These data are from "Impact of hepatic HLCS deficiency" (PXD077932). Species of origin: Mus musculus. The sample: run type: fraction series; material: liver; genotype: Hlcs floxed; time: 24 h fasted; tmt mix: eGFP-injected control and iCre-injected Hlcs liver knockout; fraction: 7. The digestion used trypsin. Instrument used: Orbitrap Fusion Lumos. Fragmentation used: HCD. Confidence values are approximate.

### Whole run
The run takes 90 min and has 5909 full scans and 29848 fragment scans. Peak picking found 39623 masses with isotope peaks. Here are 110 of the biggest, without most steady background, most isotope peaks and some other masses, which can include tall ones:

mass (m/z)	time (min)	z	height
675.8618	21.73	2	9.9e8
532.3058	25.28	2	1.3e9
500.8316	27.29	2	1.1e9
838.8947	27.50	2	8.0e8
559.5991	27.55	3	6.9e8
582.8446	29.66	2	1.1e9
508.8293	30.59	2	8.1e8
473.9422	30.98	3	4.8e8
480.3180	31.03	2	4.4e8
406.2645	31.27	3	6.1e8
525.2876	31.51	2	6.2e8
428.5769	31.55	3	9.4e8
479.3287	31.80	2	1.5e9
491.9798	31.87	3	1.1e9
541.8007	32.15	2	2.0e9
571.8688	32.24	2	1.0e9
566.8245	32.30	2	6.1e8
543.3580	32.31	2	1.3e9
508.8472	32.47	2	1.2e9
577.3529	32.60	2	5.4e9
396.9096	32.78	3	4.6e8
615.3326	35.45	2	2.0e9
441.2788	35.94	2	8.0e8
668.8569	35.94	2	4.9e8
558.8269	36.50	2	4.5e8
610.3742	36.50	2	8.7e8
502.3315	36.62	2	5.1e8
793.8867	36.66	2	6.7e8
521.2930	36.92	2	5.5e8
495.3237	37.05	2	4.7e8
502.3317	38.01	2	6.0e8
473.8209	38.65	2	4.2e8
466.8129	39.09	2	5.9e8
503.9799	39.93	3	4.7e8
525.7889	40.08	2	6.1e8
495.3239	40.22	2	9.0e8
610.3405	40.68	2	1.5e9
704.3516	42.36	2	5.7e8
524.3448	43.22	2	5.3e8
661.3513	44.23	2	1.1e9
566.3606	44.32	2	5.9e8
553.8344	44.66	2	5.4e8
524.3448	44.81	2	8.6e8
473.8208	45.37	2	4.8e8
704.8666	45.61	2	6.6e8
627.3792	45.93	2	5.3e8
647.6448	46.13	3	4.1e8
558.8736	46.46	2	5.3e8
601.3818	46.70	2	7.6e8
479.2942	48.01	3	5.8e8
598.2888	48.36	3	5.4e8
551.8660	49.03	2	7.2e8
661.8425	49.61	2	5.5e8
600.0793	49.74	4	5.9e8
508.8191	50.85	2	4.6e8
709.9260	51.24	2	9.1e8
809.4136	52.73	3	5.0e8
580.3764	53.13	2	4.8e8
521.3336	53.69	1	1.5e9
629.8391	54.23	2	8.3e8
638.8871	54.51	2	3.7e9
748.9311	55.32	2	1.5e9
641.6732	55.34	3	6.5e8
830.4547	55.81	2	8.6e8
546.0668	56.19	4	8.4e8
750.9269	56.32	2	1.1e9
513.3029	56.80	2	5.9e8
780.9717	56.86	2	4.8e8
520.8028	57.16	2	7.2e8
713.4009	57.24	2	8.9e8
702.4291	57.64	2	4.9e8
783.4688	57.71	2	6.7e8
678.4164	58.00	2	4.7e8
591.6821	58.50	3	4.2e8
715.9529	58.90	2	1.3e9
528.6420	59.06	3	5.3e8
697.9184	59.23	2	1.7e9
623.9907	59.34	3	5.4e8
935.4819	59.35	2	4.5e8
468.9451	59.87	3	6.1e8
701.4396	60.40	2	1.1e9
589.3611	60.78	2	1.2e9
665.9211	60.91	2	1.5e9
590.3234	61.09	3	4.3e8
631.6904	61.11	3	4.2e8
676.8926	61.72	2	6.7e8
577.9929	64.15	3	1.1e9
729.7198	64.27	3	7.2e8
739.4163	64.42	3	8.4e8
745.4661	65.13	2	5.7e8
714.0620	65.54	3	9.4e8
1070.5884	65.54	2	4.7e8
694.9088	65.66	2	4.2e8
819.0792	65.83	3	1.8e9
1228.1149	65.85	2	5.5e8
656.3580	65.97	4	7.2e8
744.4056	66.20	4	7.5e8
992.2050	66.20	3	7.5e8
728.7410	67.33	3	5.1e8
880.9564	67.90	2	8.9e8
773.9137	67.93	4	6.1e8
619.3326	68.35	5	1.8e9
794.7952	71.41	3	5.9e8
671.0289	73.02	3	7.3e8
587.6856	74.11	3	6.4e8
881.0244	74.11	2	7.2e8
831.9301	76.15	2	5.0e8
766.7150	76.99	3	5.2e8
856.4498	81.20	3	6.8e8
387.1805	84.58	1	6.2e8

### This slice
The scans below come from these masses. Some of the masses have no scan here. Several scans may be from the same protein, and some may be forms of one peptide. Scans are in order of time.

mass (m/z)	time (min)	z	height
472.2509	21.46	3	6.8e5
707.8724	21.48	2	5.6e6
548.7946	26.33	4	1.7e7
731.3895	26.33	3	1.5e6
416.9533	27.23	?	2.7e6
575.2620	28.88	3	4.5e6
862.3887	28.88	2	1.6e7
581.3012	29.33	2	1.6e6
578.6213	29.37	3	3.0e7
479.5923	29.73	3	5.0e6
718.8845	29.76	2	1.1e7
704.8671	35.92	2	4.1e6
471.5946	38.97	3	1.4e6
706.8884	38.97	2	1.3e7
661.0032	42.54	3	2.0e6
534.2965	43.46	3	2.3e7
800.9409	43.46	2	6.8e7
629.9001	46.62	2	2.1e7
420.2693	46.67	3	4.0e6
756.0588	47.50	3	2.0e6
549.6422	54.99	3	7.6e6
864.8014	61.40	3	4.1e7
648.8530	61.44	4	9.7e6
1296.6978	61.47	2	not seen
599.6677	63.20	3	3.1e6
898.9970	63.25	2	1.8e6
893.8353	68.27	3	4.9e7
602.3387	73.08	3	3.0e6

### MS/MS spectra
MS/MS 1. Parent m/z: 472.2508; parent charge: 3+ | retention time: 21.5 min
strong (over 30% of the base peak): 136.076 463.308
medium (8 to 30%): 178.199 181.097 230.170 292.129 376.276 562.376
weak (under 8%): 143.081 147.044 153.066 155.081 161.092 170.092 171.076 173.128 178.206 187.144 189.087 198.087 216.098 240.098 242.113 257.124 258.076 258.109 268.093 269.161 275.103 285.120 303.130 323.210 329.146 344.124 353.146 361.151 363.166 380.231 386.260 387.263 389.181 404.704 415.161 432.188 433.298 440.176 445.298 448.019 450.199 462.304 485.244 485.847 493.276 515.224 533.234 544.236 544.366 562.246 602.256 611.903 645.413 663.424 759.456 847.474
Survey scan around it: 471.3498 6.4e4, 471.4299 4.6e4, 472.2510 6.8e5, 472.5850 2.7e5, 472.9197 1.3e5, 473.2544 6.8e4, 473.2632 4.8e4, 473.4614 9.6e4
Assignment: YQASTSNTVSK(+229.16)
Estimated confidence: very high
Matched peaks: 463.308 [y2], 136.076 [imm Y], 292.129 [b2], 376.276 [y1], 562.376 [y3], 230.170 [whole tag], 363.166 [b3], 275.103 [b2-NH3], 285.120 [internal TSN-H2O], 663.424 [y4], 198.087 [internal NT-H2O], 171.076 [internal ST-H2O], 432.188 [b4-H2O], 450.199 [b4], 445.298 [y2-H2O], 759.456 [y5-H2O], 303.130 [internal TSN], 645.413 [y4-H2O], 847.474 [y6-NH3], 189.087 [internal ST], 216.098 [internal NT], 533.234 [b5-H2O], 380.231 [y5-H2O(2+)], 544.366 [y3-H2O], 323.210 [y4-H2O(2+)], 161.092 [internal ST-CO]

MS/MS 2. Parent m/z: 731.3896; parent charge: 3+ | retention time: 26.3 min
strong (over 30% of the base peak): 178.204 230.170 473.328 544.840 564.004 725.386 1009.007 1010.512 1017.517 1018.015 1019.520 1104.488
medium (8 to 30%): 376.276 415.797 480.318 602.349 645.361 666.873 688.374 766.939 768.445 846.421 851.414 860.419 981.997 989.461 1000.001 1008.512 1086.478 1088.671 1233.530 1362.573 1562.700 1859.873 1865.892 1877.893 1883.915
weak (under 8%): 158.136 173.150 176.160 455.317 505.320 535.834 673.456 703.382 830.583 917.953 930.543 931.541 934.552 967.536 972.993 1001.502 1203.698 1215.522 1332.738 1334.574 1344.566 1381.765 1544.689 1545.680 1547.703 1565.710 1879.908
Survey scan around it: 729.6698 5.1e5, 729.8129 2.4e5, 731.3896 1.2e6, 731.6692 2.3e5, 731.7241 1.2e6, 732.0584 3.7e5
Assignment: EEEDK(+229.16)EDEEK(+229.16)PK(+229.16)
Estimated confidence: very high
Matched peaks: 725.386 [precursor-H2O(3+)], 473.328 [y2], 230.170 [whole tag], 544.840 [y5(2+)], 1104.488 [b7], 860.419 [b5], 415.797 [y3(2+)], 1362.573 [b9], 602.349 [y6(2+)], 376.276 [y1], 1086.478 [b7-H2O], 480.318 [y4(2+)], 645.361 [y10(3+)], 989.461 [b6], 1233.530 [b8], 1088.671 [y5], 666.873 [y7(2+)], 688.374 [y11(3+)], 851.414 [b10-H2O(2+)], 1332.738 [y7], 1203.698 [y6], 830.583 [y3], 967.536 [y10(2+)], 1215.522 [b8-H2O], 1344.566 [b9-H2O], 1334.574 [a9], 455.317 [y2-H2O], 535.834 [y5-H2O(2+)]

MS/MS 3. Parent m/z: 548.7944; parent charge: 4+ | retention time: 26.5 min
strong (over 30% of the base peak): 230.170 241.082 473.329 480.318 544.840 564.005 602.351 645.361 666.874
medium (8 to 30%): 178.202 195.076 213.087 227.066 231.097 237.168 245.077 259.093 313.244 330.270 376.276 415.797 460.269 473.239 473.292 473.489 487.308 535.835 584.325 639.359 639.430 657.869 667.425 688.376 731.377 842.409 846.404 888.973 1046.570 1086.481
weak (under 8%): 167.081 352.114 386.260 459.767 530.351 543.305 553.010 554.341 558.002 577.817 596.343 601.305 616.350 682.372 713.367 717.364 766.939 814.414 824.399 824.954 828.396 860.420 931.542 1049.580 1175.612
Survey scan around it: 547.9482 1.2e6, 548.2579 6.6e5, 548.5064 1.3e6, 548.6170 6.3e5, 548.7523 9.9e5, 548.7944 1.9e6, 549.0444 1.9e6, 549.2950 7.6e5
Same neutral mass as scan 2, in a different charge state and at about the same time. Recurring here: that scan's y2, y3(2+), y4(2+), y5(2+), y6(2+), y7(2+), y10(3+) and y11(3+).
Assignment: EEEDK(+229.16)EDEEK(+229.16)PK(+229.16)
Estimated confidence: very high
Matched peaks: 230.170 [whole tag], 602.351 [y6(2+)], 473.329 [y2], 544.840 [y5(2+)], 645.361 [y10(3+)], 666.874 [y7(2+)], 564.005 [y8(3+)], 480.318 [y4(2+)], 241.082 [b2-H2O], 415.797 [y3(2+)], 231.097 [a2], 376.276 [y1], 535.835 [y5-H2O(2+)], 842.409 [b5-H2O], 657.869 [y7-H2O(2+)], 731.377 [internal EEDK(+229.16)], 487.308 [internal K(+229.16)E], 473.292 [internal DK(+229.16)], 227.066 [internal ED-H2O], 245.077 [internal ED], 688.376 [y11(3+)], 1086.481 [b7-H2O], 259.093 [b2], 237.168 [y2(2+)], 616.350 [internal EEK(+229.16)], 717.364 [internal DK(+229.16)ED], 860.420 [b5]

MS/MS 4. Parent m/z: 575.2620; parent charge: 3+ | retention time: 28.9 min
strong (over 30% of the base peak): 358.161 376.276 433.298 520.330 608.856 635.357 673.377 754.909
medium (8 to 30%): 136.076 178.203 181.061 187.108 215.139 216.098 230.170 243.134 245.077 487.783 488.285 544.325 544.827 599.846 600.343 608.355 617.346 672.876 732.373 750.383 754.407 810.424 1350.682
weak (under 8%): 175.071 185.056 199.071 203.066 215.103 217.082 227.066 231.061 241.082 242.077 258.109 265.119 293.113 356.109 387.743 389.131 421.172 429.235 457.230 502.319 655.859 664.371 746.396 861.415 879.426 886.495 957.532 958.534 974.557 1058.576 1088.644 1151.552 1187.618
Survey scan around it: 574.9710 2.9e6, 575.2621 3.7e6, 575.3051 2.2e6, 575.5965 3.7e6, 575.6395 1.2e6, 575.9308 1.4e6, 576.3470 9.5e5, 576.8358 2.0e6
Assignment: IEDVGSDEEDDSGK(+229.16)
Estimated confidence: very high
Matched peaks: 433.298 [y2], 520.330 [y3], 376.276 [y1], 358.161 [b3], 635.357 [y4], 750.383 [y5], 230.170 [whole tag], 215.139 [a2], 243.134 [b2], 732.373 [y5-H2O], 617.346 [y4-H2O], 861.415 [y6-H2O], 879.426 [y6], 429.235 [a4], 502.319 [y3-H2O], 389.131 [internal GSDE], 457.230 [b4]

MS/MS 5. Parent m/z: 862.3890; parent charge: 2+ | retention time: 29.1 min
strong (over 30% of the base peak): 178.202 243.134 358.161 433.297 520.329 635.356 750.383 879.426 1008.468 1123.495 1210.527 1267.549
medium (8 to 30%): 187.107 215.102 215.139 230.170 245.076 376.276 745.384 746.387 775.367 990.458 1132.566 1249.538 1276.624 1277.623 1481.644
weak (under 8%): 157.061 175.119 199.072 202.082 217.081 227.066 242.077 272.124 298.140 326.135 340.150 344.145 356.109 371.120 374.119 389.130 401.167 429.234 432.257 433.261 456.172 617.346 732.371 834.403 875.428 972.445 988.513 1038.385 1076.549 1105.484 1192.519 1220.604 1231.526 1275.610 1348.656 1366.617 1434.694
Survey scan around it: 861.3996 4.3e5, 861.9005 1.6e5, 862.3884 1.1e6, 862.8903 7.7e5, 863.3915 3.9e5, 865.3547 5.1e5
Same neutral mass as scan 4, at another charge and at about the same time. Shared peaks include that scan's b2, b3, y1, y2, y3, y4, y5 and y6.
Assignment: IEDVGSDEEDDSGK(+229.16)
Estimated confidence: very high
Matched peaks: 1267.549 [y10], 358.161 [b3], 520.329 [y3], 635.356 [y4], 750.383 [y5], 879.426 [y6], 1210.527 [y9], 1008.468 [y7], 1123.495 [y8], 433.297 [y2], 243.134 [b2], 215.139 [a2], 245.076 [internal ED], 230.170 [whole tag], 187.107 [internal DV-CO], 1249.538 [y10-H2O], 990.458 [y7-H2O], 376.276 [y1], 1481.644 [y12], 215.102 [internal DV], 227.066 [internal ED-H2O], 1366.617 [y11], 326.135 [internal EDV-H2O], 1192.519 [y9-H2O], 272.124 [internal DVG], 1105.484 [y8-H2O], 732.371 [y5-H2O], 617.346 [y4-H2O], 356.109 [internal DEE-H2O], 217.081 [internal ED-CO], 401.167 [internal EDVG], 374.119 [internal DEE], 340.150 [b3-H2O], 389.130 [internal GSDE], 344.145 [internal EDV]

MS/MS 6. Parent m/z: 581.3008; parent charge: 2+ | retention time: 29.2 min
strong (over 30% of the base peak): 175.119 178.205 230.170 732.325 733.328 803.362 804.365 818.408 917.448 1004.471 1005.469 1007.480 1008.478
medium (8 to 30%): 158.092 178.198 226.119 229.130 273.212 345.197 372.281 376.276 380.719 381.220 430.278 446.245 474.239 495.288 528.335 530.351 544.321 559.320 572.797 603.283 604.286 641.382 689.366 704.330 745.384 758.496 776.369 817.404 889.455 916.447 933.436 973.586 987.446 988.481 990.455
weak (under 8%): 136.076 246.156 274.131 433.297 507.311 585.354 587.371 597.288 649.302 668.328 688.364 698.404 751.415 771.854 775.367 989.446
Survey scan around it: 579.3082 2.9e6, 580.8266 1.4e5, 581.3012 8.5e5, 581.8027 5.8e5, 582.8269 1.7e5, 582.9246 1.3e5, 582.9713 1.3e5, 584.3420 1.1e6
Assignment: (+229.16)-DEEEALAR
Estimated confidence: very high
Matched peaks: 175.119 [y1], 803.362 [b5], 230.170 [whole tag], 732.325 [b4], 603.283 [b3], 345.197 [b1], 474.239 [b2], 430.278 [y4], 158.092 [y1-NH3], 229.130 [y2-NH3], 817.404 [y7], 916.447 [b6], 559.320 [y5], 446.245 [a2], 704.330 [a4], 246.156 [y2], 775.367 [a5], 688.364 [y6]

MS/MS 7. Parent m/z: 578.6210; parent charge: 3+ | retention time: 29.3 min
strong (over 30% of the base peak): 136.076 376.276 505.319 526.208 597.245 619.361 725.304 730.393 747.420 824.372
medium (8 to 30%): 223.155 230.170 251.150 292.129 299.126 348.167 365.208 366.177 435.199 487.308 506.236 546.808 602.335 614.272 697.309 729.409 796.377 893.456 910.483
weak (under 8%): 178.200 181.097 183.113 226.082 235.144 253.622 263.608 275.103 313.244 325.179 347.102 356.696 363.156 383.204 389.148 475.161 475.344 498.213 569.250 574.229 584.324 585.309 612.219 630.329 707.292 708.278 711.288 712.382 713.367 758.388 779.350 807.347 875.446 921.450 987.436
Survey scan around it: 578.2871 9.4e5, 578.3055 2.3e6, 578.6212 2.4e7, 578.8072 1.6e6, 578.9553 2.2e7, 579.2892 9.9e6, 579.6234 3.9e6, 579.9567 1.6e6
Assignment: not identified

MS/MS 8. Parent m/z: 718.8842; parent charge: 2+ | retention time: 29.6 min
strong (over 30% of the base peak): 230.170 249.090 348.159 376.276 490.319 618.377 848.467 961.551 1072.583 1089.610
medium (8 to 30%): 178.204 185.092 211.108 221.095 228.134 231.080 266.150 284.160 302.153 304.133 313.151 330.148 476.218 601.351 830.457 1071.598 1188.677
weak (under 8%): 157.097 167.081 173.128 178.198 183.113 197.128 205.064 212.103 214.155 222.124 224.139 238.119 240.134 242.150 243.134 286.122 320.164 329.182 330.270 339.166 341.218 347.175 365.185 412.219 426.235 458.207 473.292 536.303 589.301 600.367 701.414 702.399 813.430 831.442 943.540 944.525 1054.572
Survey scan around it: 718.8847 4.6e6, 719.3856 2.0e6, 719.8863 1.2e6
Assignment: M(+15.99)TVQLETQNK(+229.16)
Estimated confidence: very high
Matched peaks: 848.467 [y5], 961.551 [y6], 249.090 [b2], 490.319 [y2], 230.170 [whole tag], 1089.610 [y7], 348.159 [b3], 618.377 [y3], 376.276 [y1], 1072.583 [y7-NH3], 830.457 [y5-H2O], 231.080 [b2-H2O], 330.148 [b3-H2O], 228.134 [internal VQ], 601.351 [y3-NH3], 1071.598 [y7-H2O], 221.095 [a2], 1188.677 [y8], 185.092 [b2-CH4SO], 476.218 [b4], 284.160 [b3-CH4SO], 943.540 [y6-H2O], 944.525 [y6-NH3], 831.442 [y5-NH3], 702.399 [y4-NH3], 473.292 [y2-NH3], 242.150 [internal QL], 458.207 [b4-H2O], 329.182 [internal TVQ], 701.414 [y4-H2O], 412.219 [b4-CH4SO], 320.164 [a3], 214.155 [internal QL-CO], 536.303 [y7-H2O(2+)], 341.218 [internal VQL], 243.134 [internal LE], 589.301 [b5], 600.367 [y3-H2O]

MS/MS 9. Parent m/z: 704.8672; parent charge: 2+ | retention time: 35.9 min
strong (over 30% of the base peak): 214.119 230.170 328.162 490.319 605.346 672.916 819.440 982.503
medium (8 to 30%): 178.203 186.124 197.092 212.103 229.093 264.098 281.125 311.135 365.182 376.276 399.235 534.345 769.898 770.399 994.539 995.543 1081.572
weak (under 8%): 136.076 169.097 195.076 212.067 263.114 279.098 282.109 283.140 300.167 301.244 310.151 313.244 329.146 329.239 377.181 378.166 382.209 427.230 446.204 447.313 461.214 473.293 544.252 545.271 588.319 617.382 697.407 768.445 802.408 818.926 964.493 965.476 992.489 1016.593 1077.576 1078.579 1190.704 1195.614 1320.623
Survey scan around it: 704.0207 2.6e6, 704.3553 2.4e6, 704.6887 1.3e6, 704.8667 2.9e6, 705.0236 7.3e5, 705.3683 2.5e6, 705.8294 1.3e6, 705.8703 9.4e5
Assignment: VNNVYDVDNK(+229.16)
Estimated confidence: very high
Matched peaks: 982.503 [y6], 490.319 [y2], 214.119 [b2], 328.162 [b3], 819.440 [y5], 605.346 [y3], 230.170 [whole tag], 376.276 [y1], 186.124 [a2], 229.093 [internal NN], 311.135 [b3-NH3], 1081.572 [y7], 197.092 [b2-NH3], 399.235 [a4], 473.293 [y2-NH3], 136.076 [imm Y], 427.230 [b4], 965.476 [y6-NH3], 802.408 [y5-NH3], 300.167 [a3], 964.493 [y6-H2O], 310.151 [b3-H2O], 329.146 [internal VDN], 1195.614 [y8], 279.098 [internal YD], 377.181 [internal NVY], 588.319 [y3-NH3], 378.166 [internal VYD]

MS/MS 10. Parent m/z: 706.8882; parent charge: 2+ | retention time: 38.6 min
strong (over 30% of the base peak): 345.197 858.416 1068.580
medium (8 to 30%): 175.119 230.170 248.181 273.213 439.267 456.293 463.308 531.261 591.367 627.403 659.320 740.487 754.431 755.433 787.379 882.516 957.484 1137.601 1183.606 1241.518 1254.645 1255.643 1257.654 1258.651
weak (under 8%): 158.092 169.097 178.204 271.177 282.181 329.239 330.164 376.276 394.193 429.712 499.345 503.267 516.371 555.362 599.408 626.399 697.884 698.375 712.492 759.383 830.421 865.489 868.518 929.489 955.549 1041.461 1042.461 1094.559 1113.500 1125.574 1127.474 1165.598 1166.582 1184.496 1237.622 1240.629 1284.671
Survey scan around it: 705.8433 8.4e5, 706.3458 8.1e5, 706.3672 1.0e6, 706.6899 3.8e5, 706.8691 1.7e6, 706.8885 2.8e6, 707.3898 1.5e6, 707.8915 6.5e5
Assignment: (+229.16)-N(+0.98)GEQQAVPALR
Estimated confidence: very high
Matched peaks: 1068.580 [y10], 345.197 [b1], 858.416 [b6], 957.484 [b7], 230.170 [whole tag], 175.119 [y1], 456.293 [y4], 439.267 [y4-NH3], 787.379 [b5], 882.516 [y8], 659.320 [b4], 531.261 [b3], 929.489 [a7], 830.421 [a6], 282.181 [internal PAL], 169.097 [internal PA], 626.399 [y6], 1125.574 [b9], 271.177 [y2-NH3], 697.884 [precursor-H2O(2+)], 555.362 [y5], 759.383 [a5], 503.267 [a3], 865.489 [y8-NH3], 698.375 [precursor-NH3(2+)], 158.092 [y1-NH3]

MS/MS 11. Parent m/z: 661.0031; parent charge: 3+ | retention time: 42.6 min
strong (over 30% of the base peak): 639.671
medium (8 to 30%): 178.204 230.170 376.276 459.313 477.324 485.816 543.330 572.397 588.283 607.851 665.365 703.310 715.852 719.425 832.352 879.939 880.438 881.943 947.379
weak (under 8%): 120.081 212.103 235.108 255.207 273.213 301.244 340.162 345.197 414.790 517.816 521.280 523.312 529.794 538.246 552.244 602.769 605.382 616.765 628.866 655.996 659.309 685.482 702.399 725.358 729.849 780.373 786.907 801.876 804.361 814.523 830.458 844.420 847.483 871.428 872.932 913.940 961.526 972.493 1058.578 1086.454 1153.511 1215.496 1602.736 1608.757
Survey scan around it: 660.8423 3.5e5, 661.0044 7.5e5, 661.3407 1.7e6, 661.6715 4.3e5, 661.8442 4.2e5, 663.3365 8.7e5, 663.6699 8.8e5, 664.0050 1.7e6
Assignment: (+229.16)-DQDDEDRELIM(+15.99)K(+229.16)
Estimated confidence: very high
Matched peaks: 639.671 [precursor-CH4SO(3+)], 703.310 [b4], 376.276 [y1], 947.379 [b6], 230.170 [whole tag], 459.313 [y2-CH4SO], 485.816 [y6-CH4SO(2+)], 588.283 [b3], 572.397 [y3-CH4SO], 832.352 [b5], 1215.496 [b8-NH3], 345.197 [b1], 685.482 [y4-CH4SO], 814.523 [y5-CH4SO], 804.361 [a5], 616.765 [b8(2+)], 729.849 [b10(2+)], 1086.454 [b7-NH3], 552.244 [b7(2+)], 517.816 [y6(2+)], 523.312 [y2]

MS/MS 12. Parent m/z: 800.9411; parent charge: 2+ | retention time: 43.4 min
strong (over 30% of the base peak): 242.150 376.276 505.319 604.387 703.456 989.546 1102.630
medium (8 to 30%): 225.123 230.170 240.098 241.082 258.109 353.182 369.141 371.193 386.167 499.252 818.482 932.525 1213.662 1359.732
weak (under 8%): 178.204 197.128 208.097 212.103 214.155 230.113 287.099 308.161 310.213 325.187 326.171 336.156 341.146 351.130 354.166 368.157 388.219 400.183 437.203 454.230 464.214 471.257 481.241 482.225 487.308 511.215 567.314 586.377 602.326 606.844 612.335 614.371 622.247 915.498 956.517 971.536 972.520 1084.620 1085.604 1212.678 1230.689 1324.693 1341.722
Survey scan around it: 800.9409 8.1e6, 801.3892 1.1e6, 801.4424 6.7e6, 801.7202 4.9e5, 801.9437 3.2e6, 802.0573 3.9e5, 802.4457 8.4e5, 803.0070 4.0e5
Assignment: LQEQLGNDVVEK(+229.16)
Estimated confidence: very high
Matched peaks: 989.546 [y7], 604.387 [y3], 505.319 [y2], 703.456 [y4], 376.276 [y1], 242.150 [b2], 1102.630 [y8], 818.482 [y5], 230.170 [whole tag], 932.525 [y6], 371.193 [b3], 258.109 [internal QE], 240.098 [internal QE-H2O], 225.123 [b2-NH3], 386.167 [internal QEQ], 1359.732 [y10], 353.182 [b3-H2O], 499.252 [b4], 1213.662 [y9-NH3], 972.520 [y7-NH3], 368.157 [internal QEQ-H2O], 482.225 [b4-NH3], 487.308 [y2-H2O], 1230.689 [y9], 287.099 [internal GND], 400.183 [internal LGND], 214.155 [a2], 1341.722 [y10-H2O], 971.536 [y7-H2O], 354.166 [b3-NH3], 1085.604 [y8-NH3], 915.498 [y6-NH3], 481.241 [b4-H2O], 471.257 [a4], 612.335 [b5], 1212.678 [y9-H2O], 230.113 [internal QE-CO], 586.377 [y3-H2O], 606.844 [y9-H2O(2+)], 1084.620 [y8-H2O]

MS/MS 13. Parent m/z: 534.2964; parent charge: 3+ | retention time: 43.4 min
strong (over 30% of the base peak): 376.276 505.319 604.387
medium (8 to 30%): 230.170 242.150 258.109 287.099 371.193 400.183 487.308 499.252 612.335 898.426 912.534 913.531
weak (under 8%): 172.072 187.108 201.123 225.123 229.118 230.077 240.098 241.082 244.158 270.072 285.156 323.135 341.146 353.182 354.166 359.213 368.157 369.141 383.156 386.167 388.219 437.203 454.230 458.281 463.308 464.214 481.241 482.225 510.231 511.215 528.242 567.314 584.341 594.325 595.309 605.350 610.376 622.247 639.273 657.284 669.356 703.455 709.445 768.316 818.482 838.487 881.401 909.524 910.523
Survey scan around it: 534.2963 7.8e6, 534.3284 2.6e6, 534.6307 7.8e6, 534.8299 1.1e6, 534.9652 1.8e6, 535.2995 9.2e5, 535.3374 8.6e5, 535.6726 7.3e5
The same neutral mass as scan 12, at another charge and at about the same time. Shared peaks include that scan's b3, b4, b5, y1, y2, y3, y4 and y5.
Assignment: LQEQLGNDVVEK(+229.16)
Estimated confidence: very high
Matched peaks: 505.319 [y2], 604.387 [y3], 376.276 [y1], 242.150 [b2], 230.170 [whole tag], 499.252 [b4], 487.308 [y2-H2O], 371.193 [b3], 898.426 [b8], 612.335 [b5], 258.109 [internal QE], 287.099 [internal GND], 400.183 [internal LGND], 482.225 [b4-NH3], 225.123 [b2-NH3], 386.167 [internal QEQ], 240.098 [internal QE-H2O], 353.182 [b3-H2O], 703.455 [y4], 172.072 [internal GN], 584.341 [a5], 201.123 [internal VE-CO], 244.158 [y2-H2O(2+)], 230.077 [internal ND], 881.401 [b8-NH3], 481.241 [b4-H2O], 595.309 [b5-NH3], 669.356 [b6], 285.156 [internal LGN], 368.157 [internal QEQ-H2O], 818.482 [y5], 354.166 [b3-NH3], 594.325 [b5-H2O], 229.118 [internal VE]

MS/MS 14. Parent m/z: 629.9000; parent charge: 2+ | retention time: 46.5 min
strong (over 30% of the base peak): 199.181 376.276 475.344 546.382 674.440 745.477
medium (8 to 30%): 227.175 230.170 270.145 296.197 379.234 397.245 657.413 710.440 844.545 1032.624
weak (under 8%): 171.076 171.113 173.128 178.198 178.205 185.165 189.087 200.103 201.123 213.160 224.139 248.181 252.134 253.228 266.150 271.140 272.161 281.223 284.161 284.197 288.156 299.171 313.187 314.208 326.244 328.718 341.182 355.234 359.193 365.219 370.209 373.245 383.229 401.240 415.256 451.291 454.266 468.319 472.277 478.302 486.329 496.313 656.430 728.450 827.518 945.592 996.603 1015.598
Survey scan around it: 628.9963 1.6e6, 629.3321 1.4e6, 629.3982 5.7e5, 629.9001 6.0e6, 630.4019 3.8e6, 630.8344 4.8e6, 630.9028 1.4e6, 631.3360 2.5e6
Assignment: LLSTVAQAVK(+229.16)
Estimated confidence: very high
Matched peaks: 745.477 [y5], 546.382 [y3], 376.276 [y1], 475.344 [y2], 674.440 [y4], 199.181 [a2], 227.175 [b2], 270.145 [internal STV-H2O], 657.413 [y4-NH3], 230.170 [whole tag], 844.545 [y6], 1032.624 [y8], 397.245 [b4-H2O], 296.197 [b3-H2O], 656.430 [y4-H2O], 945.592 [y7], 200.103 [internal AQ], 271.140 [internal AQA], 288.156 [internal STV], 171.076 [internal ST-H2O], 201.123 [internal LS], 314.208 [b3], 359.193 [internal STVA], 728.450 [y5-NH3], 173.128 [internal LS-CO], 299.171 [internal VAQ], 401.240 [internal LSTV], 189.087 [internal ST], 370.209 [internal VAQA], 171.113 [internal VA], 373.245 [y5(2+)], 415.256 [b4], 1015.598 [y8-NH3], 272.161 [internal TVA], 496.313 [b5-H2O], 827.518 [y6-NH3]

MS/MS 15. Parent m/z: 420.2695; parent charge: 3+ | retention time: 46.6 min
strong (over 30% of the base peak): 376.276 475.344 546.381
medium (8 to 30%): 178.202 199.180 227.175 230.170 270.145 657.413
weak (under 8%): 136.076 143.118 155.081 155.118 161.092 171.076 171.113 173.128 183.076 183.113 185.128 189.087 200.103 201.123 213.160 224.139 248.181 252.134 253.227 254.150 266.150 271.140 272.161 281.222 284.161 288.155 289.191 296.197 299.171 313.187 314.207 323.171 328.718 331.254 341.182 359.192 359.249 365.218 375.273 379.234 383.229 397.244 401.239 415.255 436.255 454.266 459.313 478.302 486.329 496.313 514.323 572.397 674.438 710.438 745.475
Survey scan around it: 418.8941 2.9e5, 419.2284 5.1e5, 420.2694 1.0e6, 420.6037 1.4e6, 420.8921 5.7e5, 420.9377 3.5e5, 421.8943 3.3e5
The same neutral mass as scan 14, in a different charge state and at about the same time. The peaks in common include scan 14's b2, b3, b4, y1, y2, y3, y4 and y5.
Assignment: LLSTVAQAVK(+229.16)
Estimated confidence: very high
Matched peaks: 376.276 [y1], 475.344 [y2], 546.381 [y3], 199.180 [a2], 230.170 [whole tag], 270.145 [internal STV-H2O], 657.413 [y4-NH3], 227.175 [b2], 200.103 [internal AQ], 397.244 [b4-H2O], 745.475 [y5], 674.438 [y4], 171.076 [internal ST-H2O], 143.118 [internal VA-CO], 201.123 [internal LS], 288.155 [internal STV], 173.128 [internal LS-CO], 189.087 [internal ST], 496.313 [b5-H2O], 359.192 [internal STVA], 296.197 [b3-H2O], 171.113 [internal VA], 401.239 [internal LSTV], 271.140 [internal AQA], 183.113 [internal LS-H2O], 359.249 [y1-NH3], 272.161 [internal TVA], 299.171 [internal VAQ], 486.329 [a5], 254.150 [internal TVA-H2O], 514.323 [b5], 415.255 [b4], 161.092 [internal ST-CO], 314.207 [b3]

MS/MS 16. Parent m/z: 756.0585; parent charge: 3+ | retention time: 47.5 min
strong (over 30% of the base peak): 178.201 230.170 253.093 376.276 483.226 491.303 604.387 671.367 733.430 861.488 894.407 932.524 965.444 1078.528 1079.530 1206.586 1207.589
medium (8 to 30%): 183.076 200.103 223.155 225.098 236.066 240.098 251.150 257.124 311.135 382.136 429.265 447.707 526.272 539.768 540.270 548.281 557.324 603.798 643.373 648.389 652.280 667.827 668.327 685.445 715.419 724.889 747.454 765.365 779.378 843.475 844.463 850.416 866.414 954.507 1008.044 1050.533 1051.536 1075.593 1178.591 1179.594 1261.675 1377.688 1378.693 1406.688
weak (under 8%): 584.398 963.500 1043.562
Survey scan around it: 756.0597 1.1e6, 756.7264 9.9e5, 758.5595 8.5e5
Assignment: DHENRLEALQQAQEIDK(+229.16)
Estimated confidence: very high
Matched peaks: 376.276 [y1], 491.303 [y2], 604.387 [y3], 230.170 [whole tag], 733.430 [y4], 1079.530 [b9 M+1], 253.093 [b2], 1078.528 [b9], 483.226 [b8(2+)], 965.444 [b8], 894.407 [b7], 932.524 [y6], 861.488 [y5], 1207.589 [b10 M+1], 1206.586 [b10], 447.707 [b7(2+)], 1051.536 [a9 M+1], 1050.533 [a9], 844.463 [y5-NH3], 603.798 [b10(2+)], 1179.594 [a10 M+1], 540.270 [b9(2+) M+1], 1178.591 [a10], 539.768 [b9(2+)], 668.327 [b11(2+) M+1], 667.827 [b11(2+)], 200.103 [internal QA], 382.136 [b3], 715.419 [y4-H2O], 866.414 [a7], 652.280 [b5], 843.475 [y5-H2O], 765.365 [b6], 225.098 [a2], 257.124 [internal QQ], 1043.562 [y7-NH3]

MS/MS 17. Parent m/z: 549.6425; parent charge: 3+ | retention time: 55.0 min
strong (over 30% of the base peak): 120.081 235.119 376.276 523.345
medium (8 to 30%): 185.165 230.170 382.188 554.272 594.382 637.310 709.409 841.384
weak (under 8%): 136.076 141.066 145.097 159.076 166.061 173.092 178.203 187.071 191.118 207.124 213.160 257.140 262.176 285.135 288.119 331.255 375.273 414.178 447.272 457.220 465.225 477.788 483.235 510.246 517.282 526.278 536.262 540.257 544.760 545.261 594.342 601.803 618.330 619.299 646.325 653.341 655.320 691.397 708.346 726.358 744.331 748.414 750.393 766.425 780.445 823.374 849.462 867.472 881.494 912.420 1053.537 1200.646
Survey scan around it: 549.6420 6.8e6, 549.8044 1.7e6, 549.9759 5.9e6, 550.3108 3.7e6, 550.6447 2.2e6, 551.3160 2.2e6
Assignment: VIPHFTATADAFK(+229.16)
Estimated confidence: very high
Matched peaks: 376.276 [y1], 523.345 [y2], 235.119 [internal PH], 120.081 [imm F], 594.382 [y3], 185.165 [a2], 709.409 [y4], 230.170 [whole tag], 382.188 [internal PHF], 554.272 [internal PHFTA], 483.235 [internal PHFT], 159.076 [internal AD-CO], 780.445 [y5], 207.124 [internal PH-CO], 655.320 [internal PHFTAT], 213.160 [b2], 285.135 [internal HF], 849.462 [b8-H2O], 262.176 [y2(2+)], 766.425 [b7], 187.071 [internal AD], 173.092 [internal TA], 1053.537 [b10], 594.342 [b5], 145.097 [internal TA-CO], 1200.646 [y9], 447.272 [b4], 288.119 [internal TAD], 257.140 [internal HF-CO], 867.472 [b8], 881.494 [y6], 748.414 [b7-H2O], 691.397 [y4-H2O], 457.220 [internal HFTA]

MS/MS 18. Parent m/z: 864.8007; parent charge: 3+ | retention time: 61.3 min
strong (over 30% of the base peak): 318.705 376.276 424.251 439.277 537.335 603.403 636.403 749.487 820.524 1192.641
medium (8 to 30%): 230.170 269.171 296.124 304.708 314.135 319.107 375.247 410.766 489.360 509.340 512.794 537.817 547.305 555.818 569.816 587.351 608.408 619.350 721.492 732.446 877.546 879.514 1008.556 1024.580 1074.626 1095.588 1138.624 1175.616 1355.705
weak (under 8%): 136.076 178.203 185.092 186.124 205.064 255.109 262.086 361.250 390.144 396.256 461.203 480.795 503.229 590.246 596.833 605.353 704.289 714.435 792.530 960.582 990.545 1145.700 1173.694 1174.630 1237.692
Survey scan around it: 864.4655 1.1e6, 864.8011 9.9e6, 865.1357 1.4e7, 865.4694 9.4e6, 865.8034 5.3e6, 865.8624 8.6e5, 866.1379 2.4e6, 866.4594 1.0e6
Assignment: (+229.16)-GHIVLAGM(+15.99)NVYPSEFENIK(+229.16)
Estimated confidence: very high
Matched peaks: 1192.641 [y8], 636.403 [b4], 749.487 [b5], 537.335 [b3], 439.277 [b7(2+)], 820.524 [b6], 376.276 [y1], 424.251 [b2], 603.403 [y3], 318.705 [b4(2+)], 879.514 [y5], 512.794 [b8(2+)], 877.546 [b7], 569.816 [b9(2+)], 375.247 [b5(2+)], 1355.705 [y9], 732.446 [y4], 1095.588 [y7], 489.360 [y2], 230.170 [whole tag], 410.766 [b6(2+)], 1074.626 [b9-CH4SO], 509.340 [a3], 1138.624 [b9], 1008.556 [y6], 269.171 [b3(2+)], 619.350 [b10(2+)], 608.408 [a4], 319.107 [internal GM(+15.99)N], 296.124 [internal PSE-H2O], 1024.580 [b8], 314.135 [internal PSE], 721.492 [a5], 1175.616 [y8-NH3], 396.256 [a2], 1174.630 [y8-H2O], 704.289 [internal PSEFEN], 960.582 [b8-CH4SO], 1173.694 [b10-CH4SO], 390.144 [internal AGM(+15.99)N], 262.086 [internal M(+15.99)N], 1237.692 [b10], 136.076 [imm Y], 205.064 [internal GM(+15.99)], 590.246 [internal PSEFE], 990.545 [y6-H2O], 185.092 [internal PS], 461.203 [internal PSEF], 792.530 [a6], 714.435 [y4-H2O]

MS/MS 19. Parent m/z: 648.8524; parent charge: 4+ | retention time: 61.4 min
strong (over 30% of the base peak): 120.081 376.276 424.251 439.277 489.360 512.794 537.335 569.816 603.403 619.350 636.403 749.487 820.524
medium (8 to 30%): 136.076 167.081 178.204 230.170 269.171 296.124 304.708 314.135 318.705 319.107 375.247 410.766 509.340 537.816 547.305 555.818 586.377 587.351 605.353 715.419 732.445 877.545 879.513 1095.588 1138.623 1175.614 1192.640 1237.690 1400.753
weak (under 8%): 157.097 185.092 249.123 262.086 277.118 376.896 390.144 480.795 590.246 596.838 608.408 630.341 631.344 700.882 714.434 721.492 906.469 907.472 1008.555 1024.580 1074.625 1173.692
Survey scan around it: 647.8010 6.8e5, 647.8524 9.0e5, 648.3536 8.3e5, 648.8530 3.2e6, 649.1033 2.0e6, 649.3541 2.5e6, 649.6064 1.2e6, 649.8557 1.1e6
The same neutral mass as scan 18, in a different charge state and at about the same time. Shared peaks include that scan's y1, y2, y3, y4, y5, y6, y7 and y8.
Assignment: (+229.16)-GHIVLAGM(+15.99)NVYPSEFENIK(+229.16)
Estimated confidence: very high
Matched peaks: 376.276 [y1], 636.403 [b4], 439.277 [b7(2+)], 569.816 [b9(2+)], 603.403 [y3], 749.487 [b5], 537.335 [b3], 512.794 [b8(2+)], 424.251 [b2], 820.524 [b6], 619.350 [b10(2+)], 120.081 [imm F], 489.360 [y2], 136.076 [imm Y], 1192.640 [y8], 732.445 [y4], 318.705 [b4(2+)], 375.247 [b5(2+)], 877.545 [b7], 230.170 [whole tag], 879.513 [y5], 296.124 [internal PSE-H2O], 410.766 [b6(2+)], 314.135 [internal PSE], 269.171 [b3(2+)], 319.107 [internal GM(+15.99)N], 509.340 [a3], 1175.614 [y8-NH3], 1237.690 [b10], 167.081 [internal PS-H2O], 1138.623 [b9], 586.377 [y3-NH3], 1400.753 [b11], 715.419 [y4-NH3], 1095.588 [y7], 1024.580 [b8], 185.092 [internal PS], 277.118 [internal EF], 249.123 [internal EF-CO], 390.144 [internal AGM(+15.99)N], 262.086 [internal M(+15.99)N], 1074.625 [b9-CH4SO], 714.434 [y4-H2O], 590.246 [internal PSEFE], 608.408 [a4], 157.097 [internal PS-CO], 1008.555 [y6], 700.882 [b11(2+)], 721.492 [a5], 1173.692 [b10-CH4SO]

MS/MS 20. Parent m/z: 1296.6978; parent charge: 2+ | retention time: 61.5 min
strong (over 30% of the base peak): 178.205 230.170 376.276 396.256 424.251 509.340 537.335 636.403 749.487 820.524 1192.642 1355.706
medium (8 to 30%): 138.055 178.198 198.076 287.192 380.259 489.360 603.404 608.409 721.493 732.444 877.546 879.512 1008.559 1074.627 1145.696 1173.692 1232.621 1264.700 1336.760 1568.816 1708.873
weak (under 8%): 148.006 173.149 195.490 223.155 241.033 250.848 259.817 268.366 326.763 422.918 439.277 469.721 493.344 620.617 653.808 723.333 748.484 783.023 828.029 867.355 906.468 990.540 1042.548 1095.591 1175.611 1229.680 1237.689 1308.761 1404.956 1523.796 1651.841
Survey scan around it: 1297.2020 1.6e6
The same neutral mass as scan 19, at another charge and at about the same time. Shared peaks include that scan's y1, y2, y3, y4, y5, y6, y7 and y8.
Assignment: (+229.16)-GHIVLAGM(+15.99)NVYPSEFENIK(+229.16)
Estimated confidence: very high
Matched peaks: 537.335 [b3], 636.403 [b4], 424.251 [b2], 1192.642 [y8], 749.487 [b5], 376.276 [y1], 230.170 [whole tag], 509.340 [a3], 396.256 [a2], 820.524 [b6], 1355.706 [y9], 603.404 [y3], 608.409 [a4], 1074.627 [b9-CH4SO], 1173.692 [b10-CH4SO], 879.512 [y5], 287.192 [b1], 489.360 [y2], 732.444 [y4], 877.546 [b7], 1264.700 [precursor-CH4SO(2+)], 1336.760 [b11-CH4SO], 1708.873 [y13-CH4SO], 721.493 [a5], 1568.816 [y11], 1008.559 [y6], 1095.591 [y7], 1175.611 [y8-NH3], 1237.689 [b10], 990.540 [y6-H2O]

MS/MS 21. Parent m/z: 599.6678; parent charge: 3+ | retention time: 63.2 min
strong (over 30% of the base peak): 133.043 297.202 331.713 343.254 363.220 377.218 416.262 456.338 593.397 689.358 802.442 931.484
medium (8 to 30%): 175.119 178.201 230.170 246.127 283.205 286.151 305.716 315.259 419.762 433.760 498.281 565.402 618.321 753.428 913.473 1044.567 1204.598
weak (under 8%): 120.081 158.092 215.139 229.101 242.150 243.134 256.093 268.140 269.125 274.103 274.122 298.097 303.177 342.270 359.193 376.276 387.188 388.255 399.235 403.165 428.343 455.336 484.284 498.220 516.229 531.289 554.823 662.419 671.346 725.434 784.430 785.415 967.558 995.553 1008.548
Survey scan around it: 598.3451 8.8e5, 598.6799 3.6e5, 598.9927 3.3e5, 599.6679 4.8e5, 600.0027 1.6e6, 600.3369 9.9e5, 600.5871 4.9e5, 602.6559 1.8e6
Assignment: (+229.16)-ILHC(+57.02)LELASDIQR
Estimated confidence: very high
Matched peaks: 456.338 [b2], 593.397 [b3], 377.218 [b4(2+)], 802.442 [y7], 689.358 [y6], 931.484 [y8], 416.262 [y3], 133.043 [imm C(cam)], 343.254 [b1], 297.202 [b3(2+)], 1044.567 [y9], 498.281 [b6(2+)], 618.321 [y5], 565.402 [a3], 175.119 [y1], 246.127 [internal C(+57.02)L-CO], 913.473 [y8-H2O], 230.170 [whole tag], 315.259 [a1], 433.760 [b5(2+)], 1204.598 [y10], 286.151 [y2-NH3], 753.428 [b4], 428.343 [a2], 403.165 [internal C(+57.02)LE], 531.289 [y4], 243.134 [internal LE], 274.122 [internal C(+57.02)L], 387.188 [internal LASD], 725.434 [a4], 274.103 [internal ASD], 554.823 [b7(2+)], 242.150 [internal IQ], 399.235 [y3-NH3], 995.553 [b6], 303.177 [y2], 215.139 [internal LE-CO], 671.346 [y6-H2O], 158.092 [y1-NH3], 298.097 [internal HC(+57.02)], 256.093 [internal ASD-H2O], 785.415 [y7-NH3], 784.430 [y7-H2O], 967.558 [a6]

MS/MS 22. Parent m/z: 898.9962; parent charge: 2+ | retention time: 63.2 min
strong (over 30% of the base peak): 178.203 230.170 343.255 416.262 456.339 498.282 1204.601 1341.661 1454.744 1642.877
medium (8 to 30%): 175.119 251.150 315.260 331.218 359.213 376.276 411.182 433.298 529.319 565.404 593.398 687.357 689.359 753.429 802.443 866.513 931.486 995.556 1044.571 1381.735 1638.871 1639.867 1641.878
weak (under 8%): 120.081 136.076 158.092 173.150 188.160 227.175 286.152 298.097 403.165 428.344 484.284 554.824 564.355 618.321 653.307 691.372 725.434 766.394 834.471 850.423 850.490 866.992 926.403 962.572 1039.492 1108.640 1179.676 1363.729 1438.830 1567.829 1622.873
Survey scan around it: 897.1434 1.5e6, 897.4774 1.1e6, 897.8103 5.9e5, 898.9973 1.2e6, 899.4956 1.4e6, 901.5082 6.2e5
Same neutral mass as scan 21, in a different charge state and at about the same time. Recurring here: that scan's y1, y3, y5, y6, y7, y8, y9 and y10.
Assignment: (+229.16)-ILHC(+57.02)LELASDIQR
Estimated confidence: very high
Matched peaks: 230.170 [whole tag], 343.255 [b1], 1341.661 [y11], 416.262 [y3], 1204.601 [y10], 1454.744 [y12], 456.339 [b2], 498.282 [b6(2+)], 315.260 [a1], 175.119 [y1], 1044.571 [y9], 802.443 [y7], 593.398 [b3], 995.556 [b6], 1381.735 [b10], 753.429 [b4], 931.486 [y8], 411.182 [internal LHC(+57.02)], 251.150 [internal LH], 565.404 [a3], 866.513 [b5], 689.359 [y6], 1179.676 [b8], 618.321 [y5], 286.152 [y2-NH3], 554.824 [b7(2+)], 725.434 [a4], 298.097 [internal HC(+57.02)], 1108.640 [b7], 691.372 [b10(2+)], 403.165 [internal C(+57.02)LE], 1363.729 [b10-H2O], 1622.873 [b12], 158.092 [y1-NH3], 428.344 [a2]

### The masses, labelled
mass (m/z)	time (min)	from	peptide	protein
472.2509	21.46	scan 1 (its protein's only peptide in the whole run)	YQASTSNTVSK(+229.16)	Cavin2 (rests on one peptide)
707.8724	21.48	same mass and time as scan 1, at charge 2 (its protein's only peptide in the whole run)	YQASTSNTVSK(+229.16)	Cavin2 (rests on one peptide)
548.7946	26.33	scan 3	EEEDK(+229.16)EDEEK(+229.16)PK(+229.16)	Hsp90ab1
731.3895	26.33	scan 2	EEEDK(+229.16)EDEEK(+229.16)PK(+229.16)	Hsp90ab1
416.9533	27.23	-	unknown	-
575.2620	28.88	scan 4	IEDVGSDEEDDSGK(+229.16)	Hsp90ab1
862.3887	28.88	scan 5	IEDVGSDEEDDSGK(+229.16)	Hsp90ab1
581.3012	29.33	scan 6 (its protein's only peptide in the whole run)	(+229.16)-DEEEALAR	Cwf19l1 (rests on one peptide)
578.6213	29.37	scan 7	unknown	-
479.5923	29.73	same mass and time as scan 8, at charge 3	M(+15.99)TVQLETQNK(+229.16)	Blvra
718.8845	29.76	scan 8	M(+15.99)TVQLETQNK(+229.16)	Blvra
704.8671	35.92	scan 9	VNNVYDVDNK(+229.16)	Nemf
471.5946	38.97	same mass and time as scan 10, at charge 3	(+229.16)-N(+0.98)GEQQAVPALR	Pdia5
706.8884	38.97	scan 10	(+229.16)-N(+0.98)GEQQAVPALR	Pdia5
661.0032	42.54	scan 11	(+229.16)-DQDDEDRELIM(+15.99)K(+229.16)	Nemf
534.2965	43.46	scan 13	LQEQLGNDVVEK(+229.16)	Pmm2
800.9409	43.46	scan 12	LQEQLGNDVVEK(+229.16)	Pmm2
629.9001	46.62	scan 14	LLSTVAQAVK(+229.16)	Pdia5
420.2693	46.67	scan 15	LLSTVAQAVK(+229.16)	Pdia5
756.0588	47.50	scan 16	DHENRLEALQQAQEIDK(+229.16)	Nemf
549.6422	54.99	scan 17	VIPHFTATADAFK(+229.16)	Pdia5
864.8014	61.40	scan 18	(+229.16)-GHIVLAGM(+15.99)NVYPSEFENIK(+229.16)	Pdia5
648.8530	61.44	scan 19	(+229.16)-GHIVLAGM(+15.99)NVYPSEFENIK(+229.16)	Pdia5
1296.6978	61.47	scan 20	(+229.16)-GHIVLAGM(+15.99)NVYPSEFENIK(+229.16)	Pdia5
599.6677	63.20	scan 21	(+229.16)-ILHC(+57.02)LELASDIQR	Blvra
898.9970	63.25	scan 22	(+229.16)-ILHC(+57.02)LELASDIQR	Blvra
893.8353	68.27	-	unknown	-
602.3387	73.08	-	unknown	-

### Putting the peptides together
- Scans 2, 3, 4 and 5: 2 peptides of Heat shock protein HSP 90-beta (Hsp90ab1, P11499). These scans cover residues 238-263 of its 724 residues.
- Scans 8, 21 and 22: 2 peptides of Biliverdin reductase A (Blvra, Q9CY64). These scans cover residues 200-209 and 277-289 of its 295 residues.
- Scans 9, 11 and 16: 3 peptides of Ribosome quality control complex subunit NEMF (Nemf, Q8CCP0). These scans cover residues 26-35, 329-345 and 874-885 of its 1064 residues.
- Scans 10, 14, 15, 17, 18, 19 and 20: 4 peptides of Protein disulfide-isomerase A5 (Pdia5, Q921X9). These scans cover residues 64-73, 199-217, 358-368 and 430-442 of its 517 residues.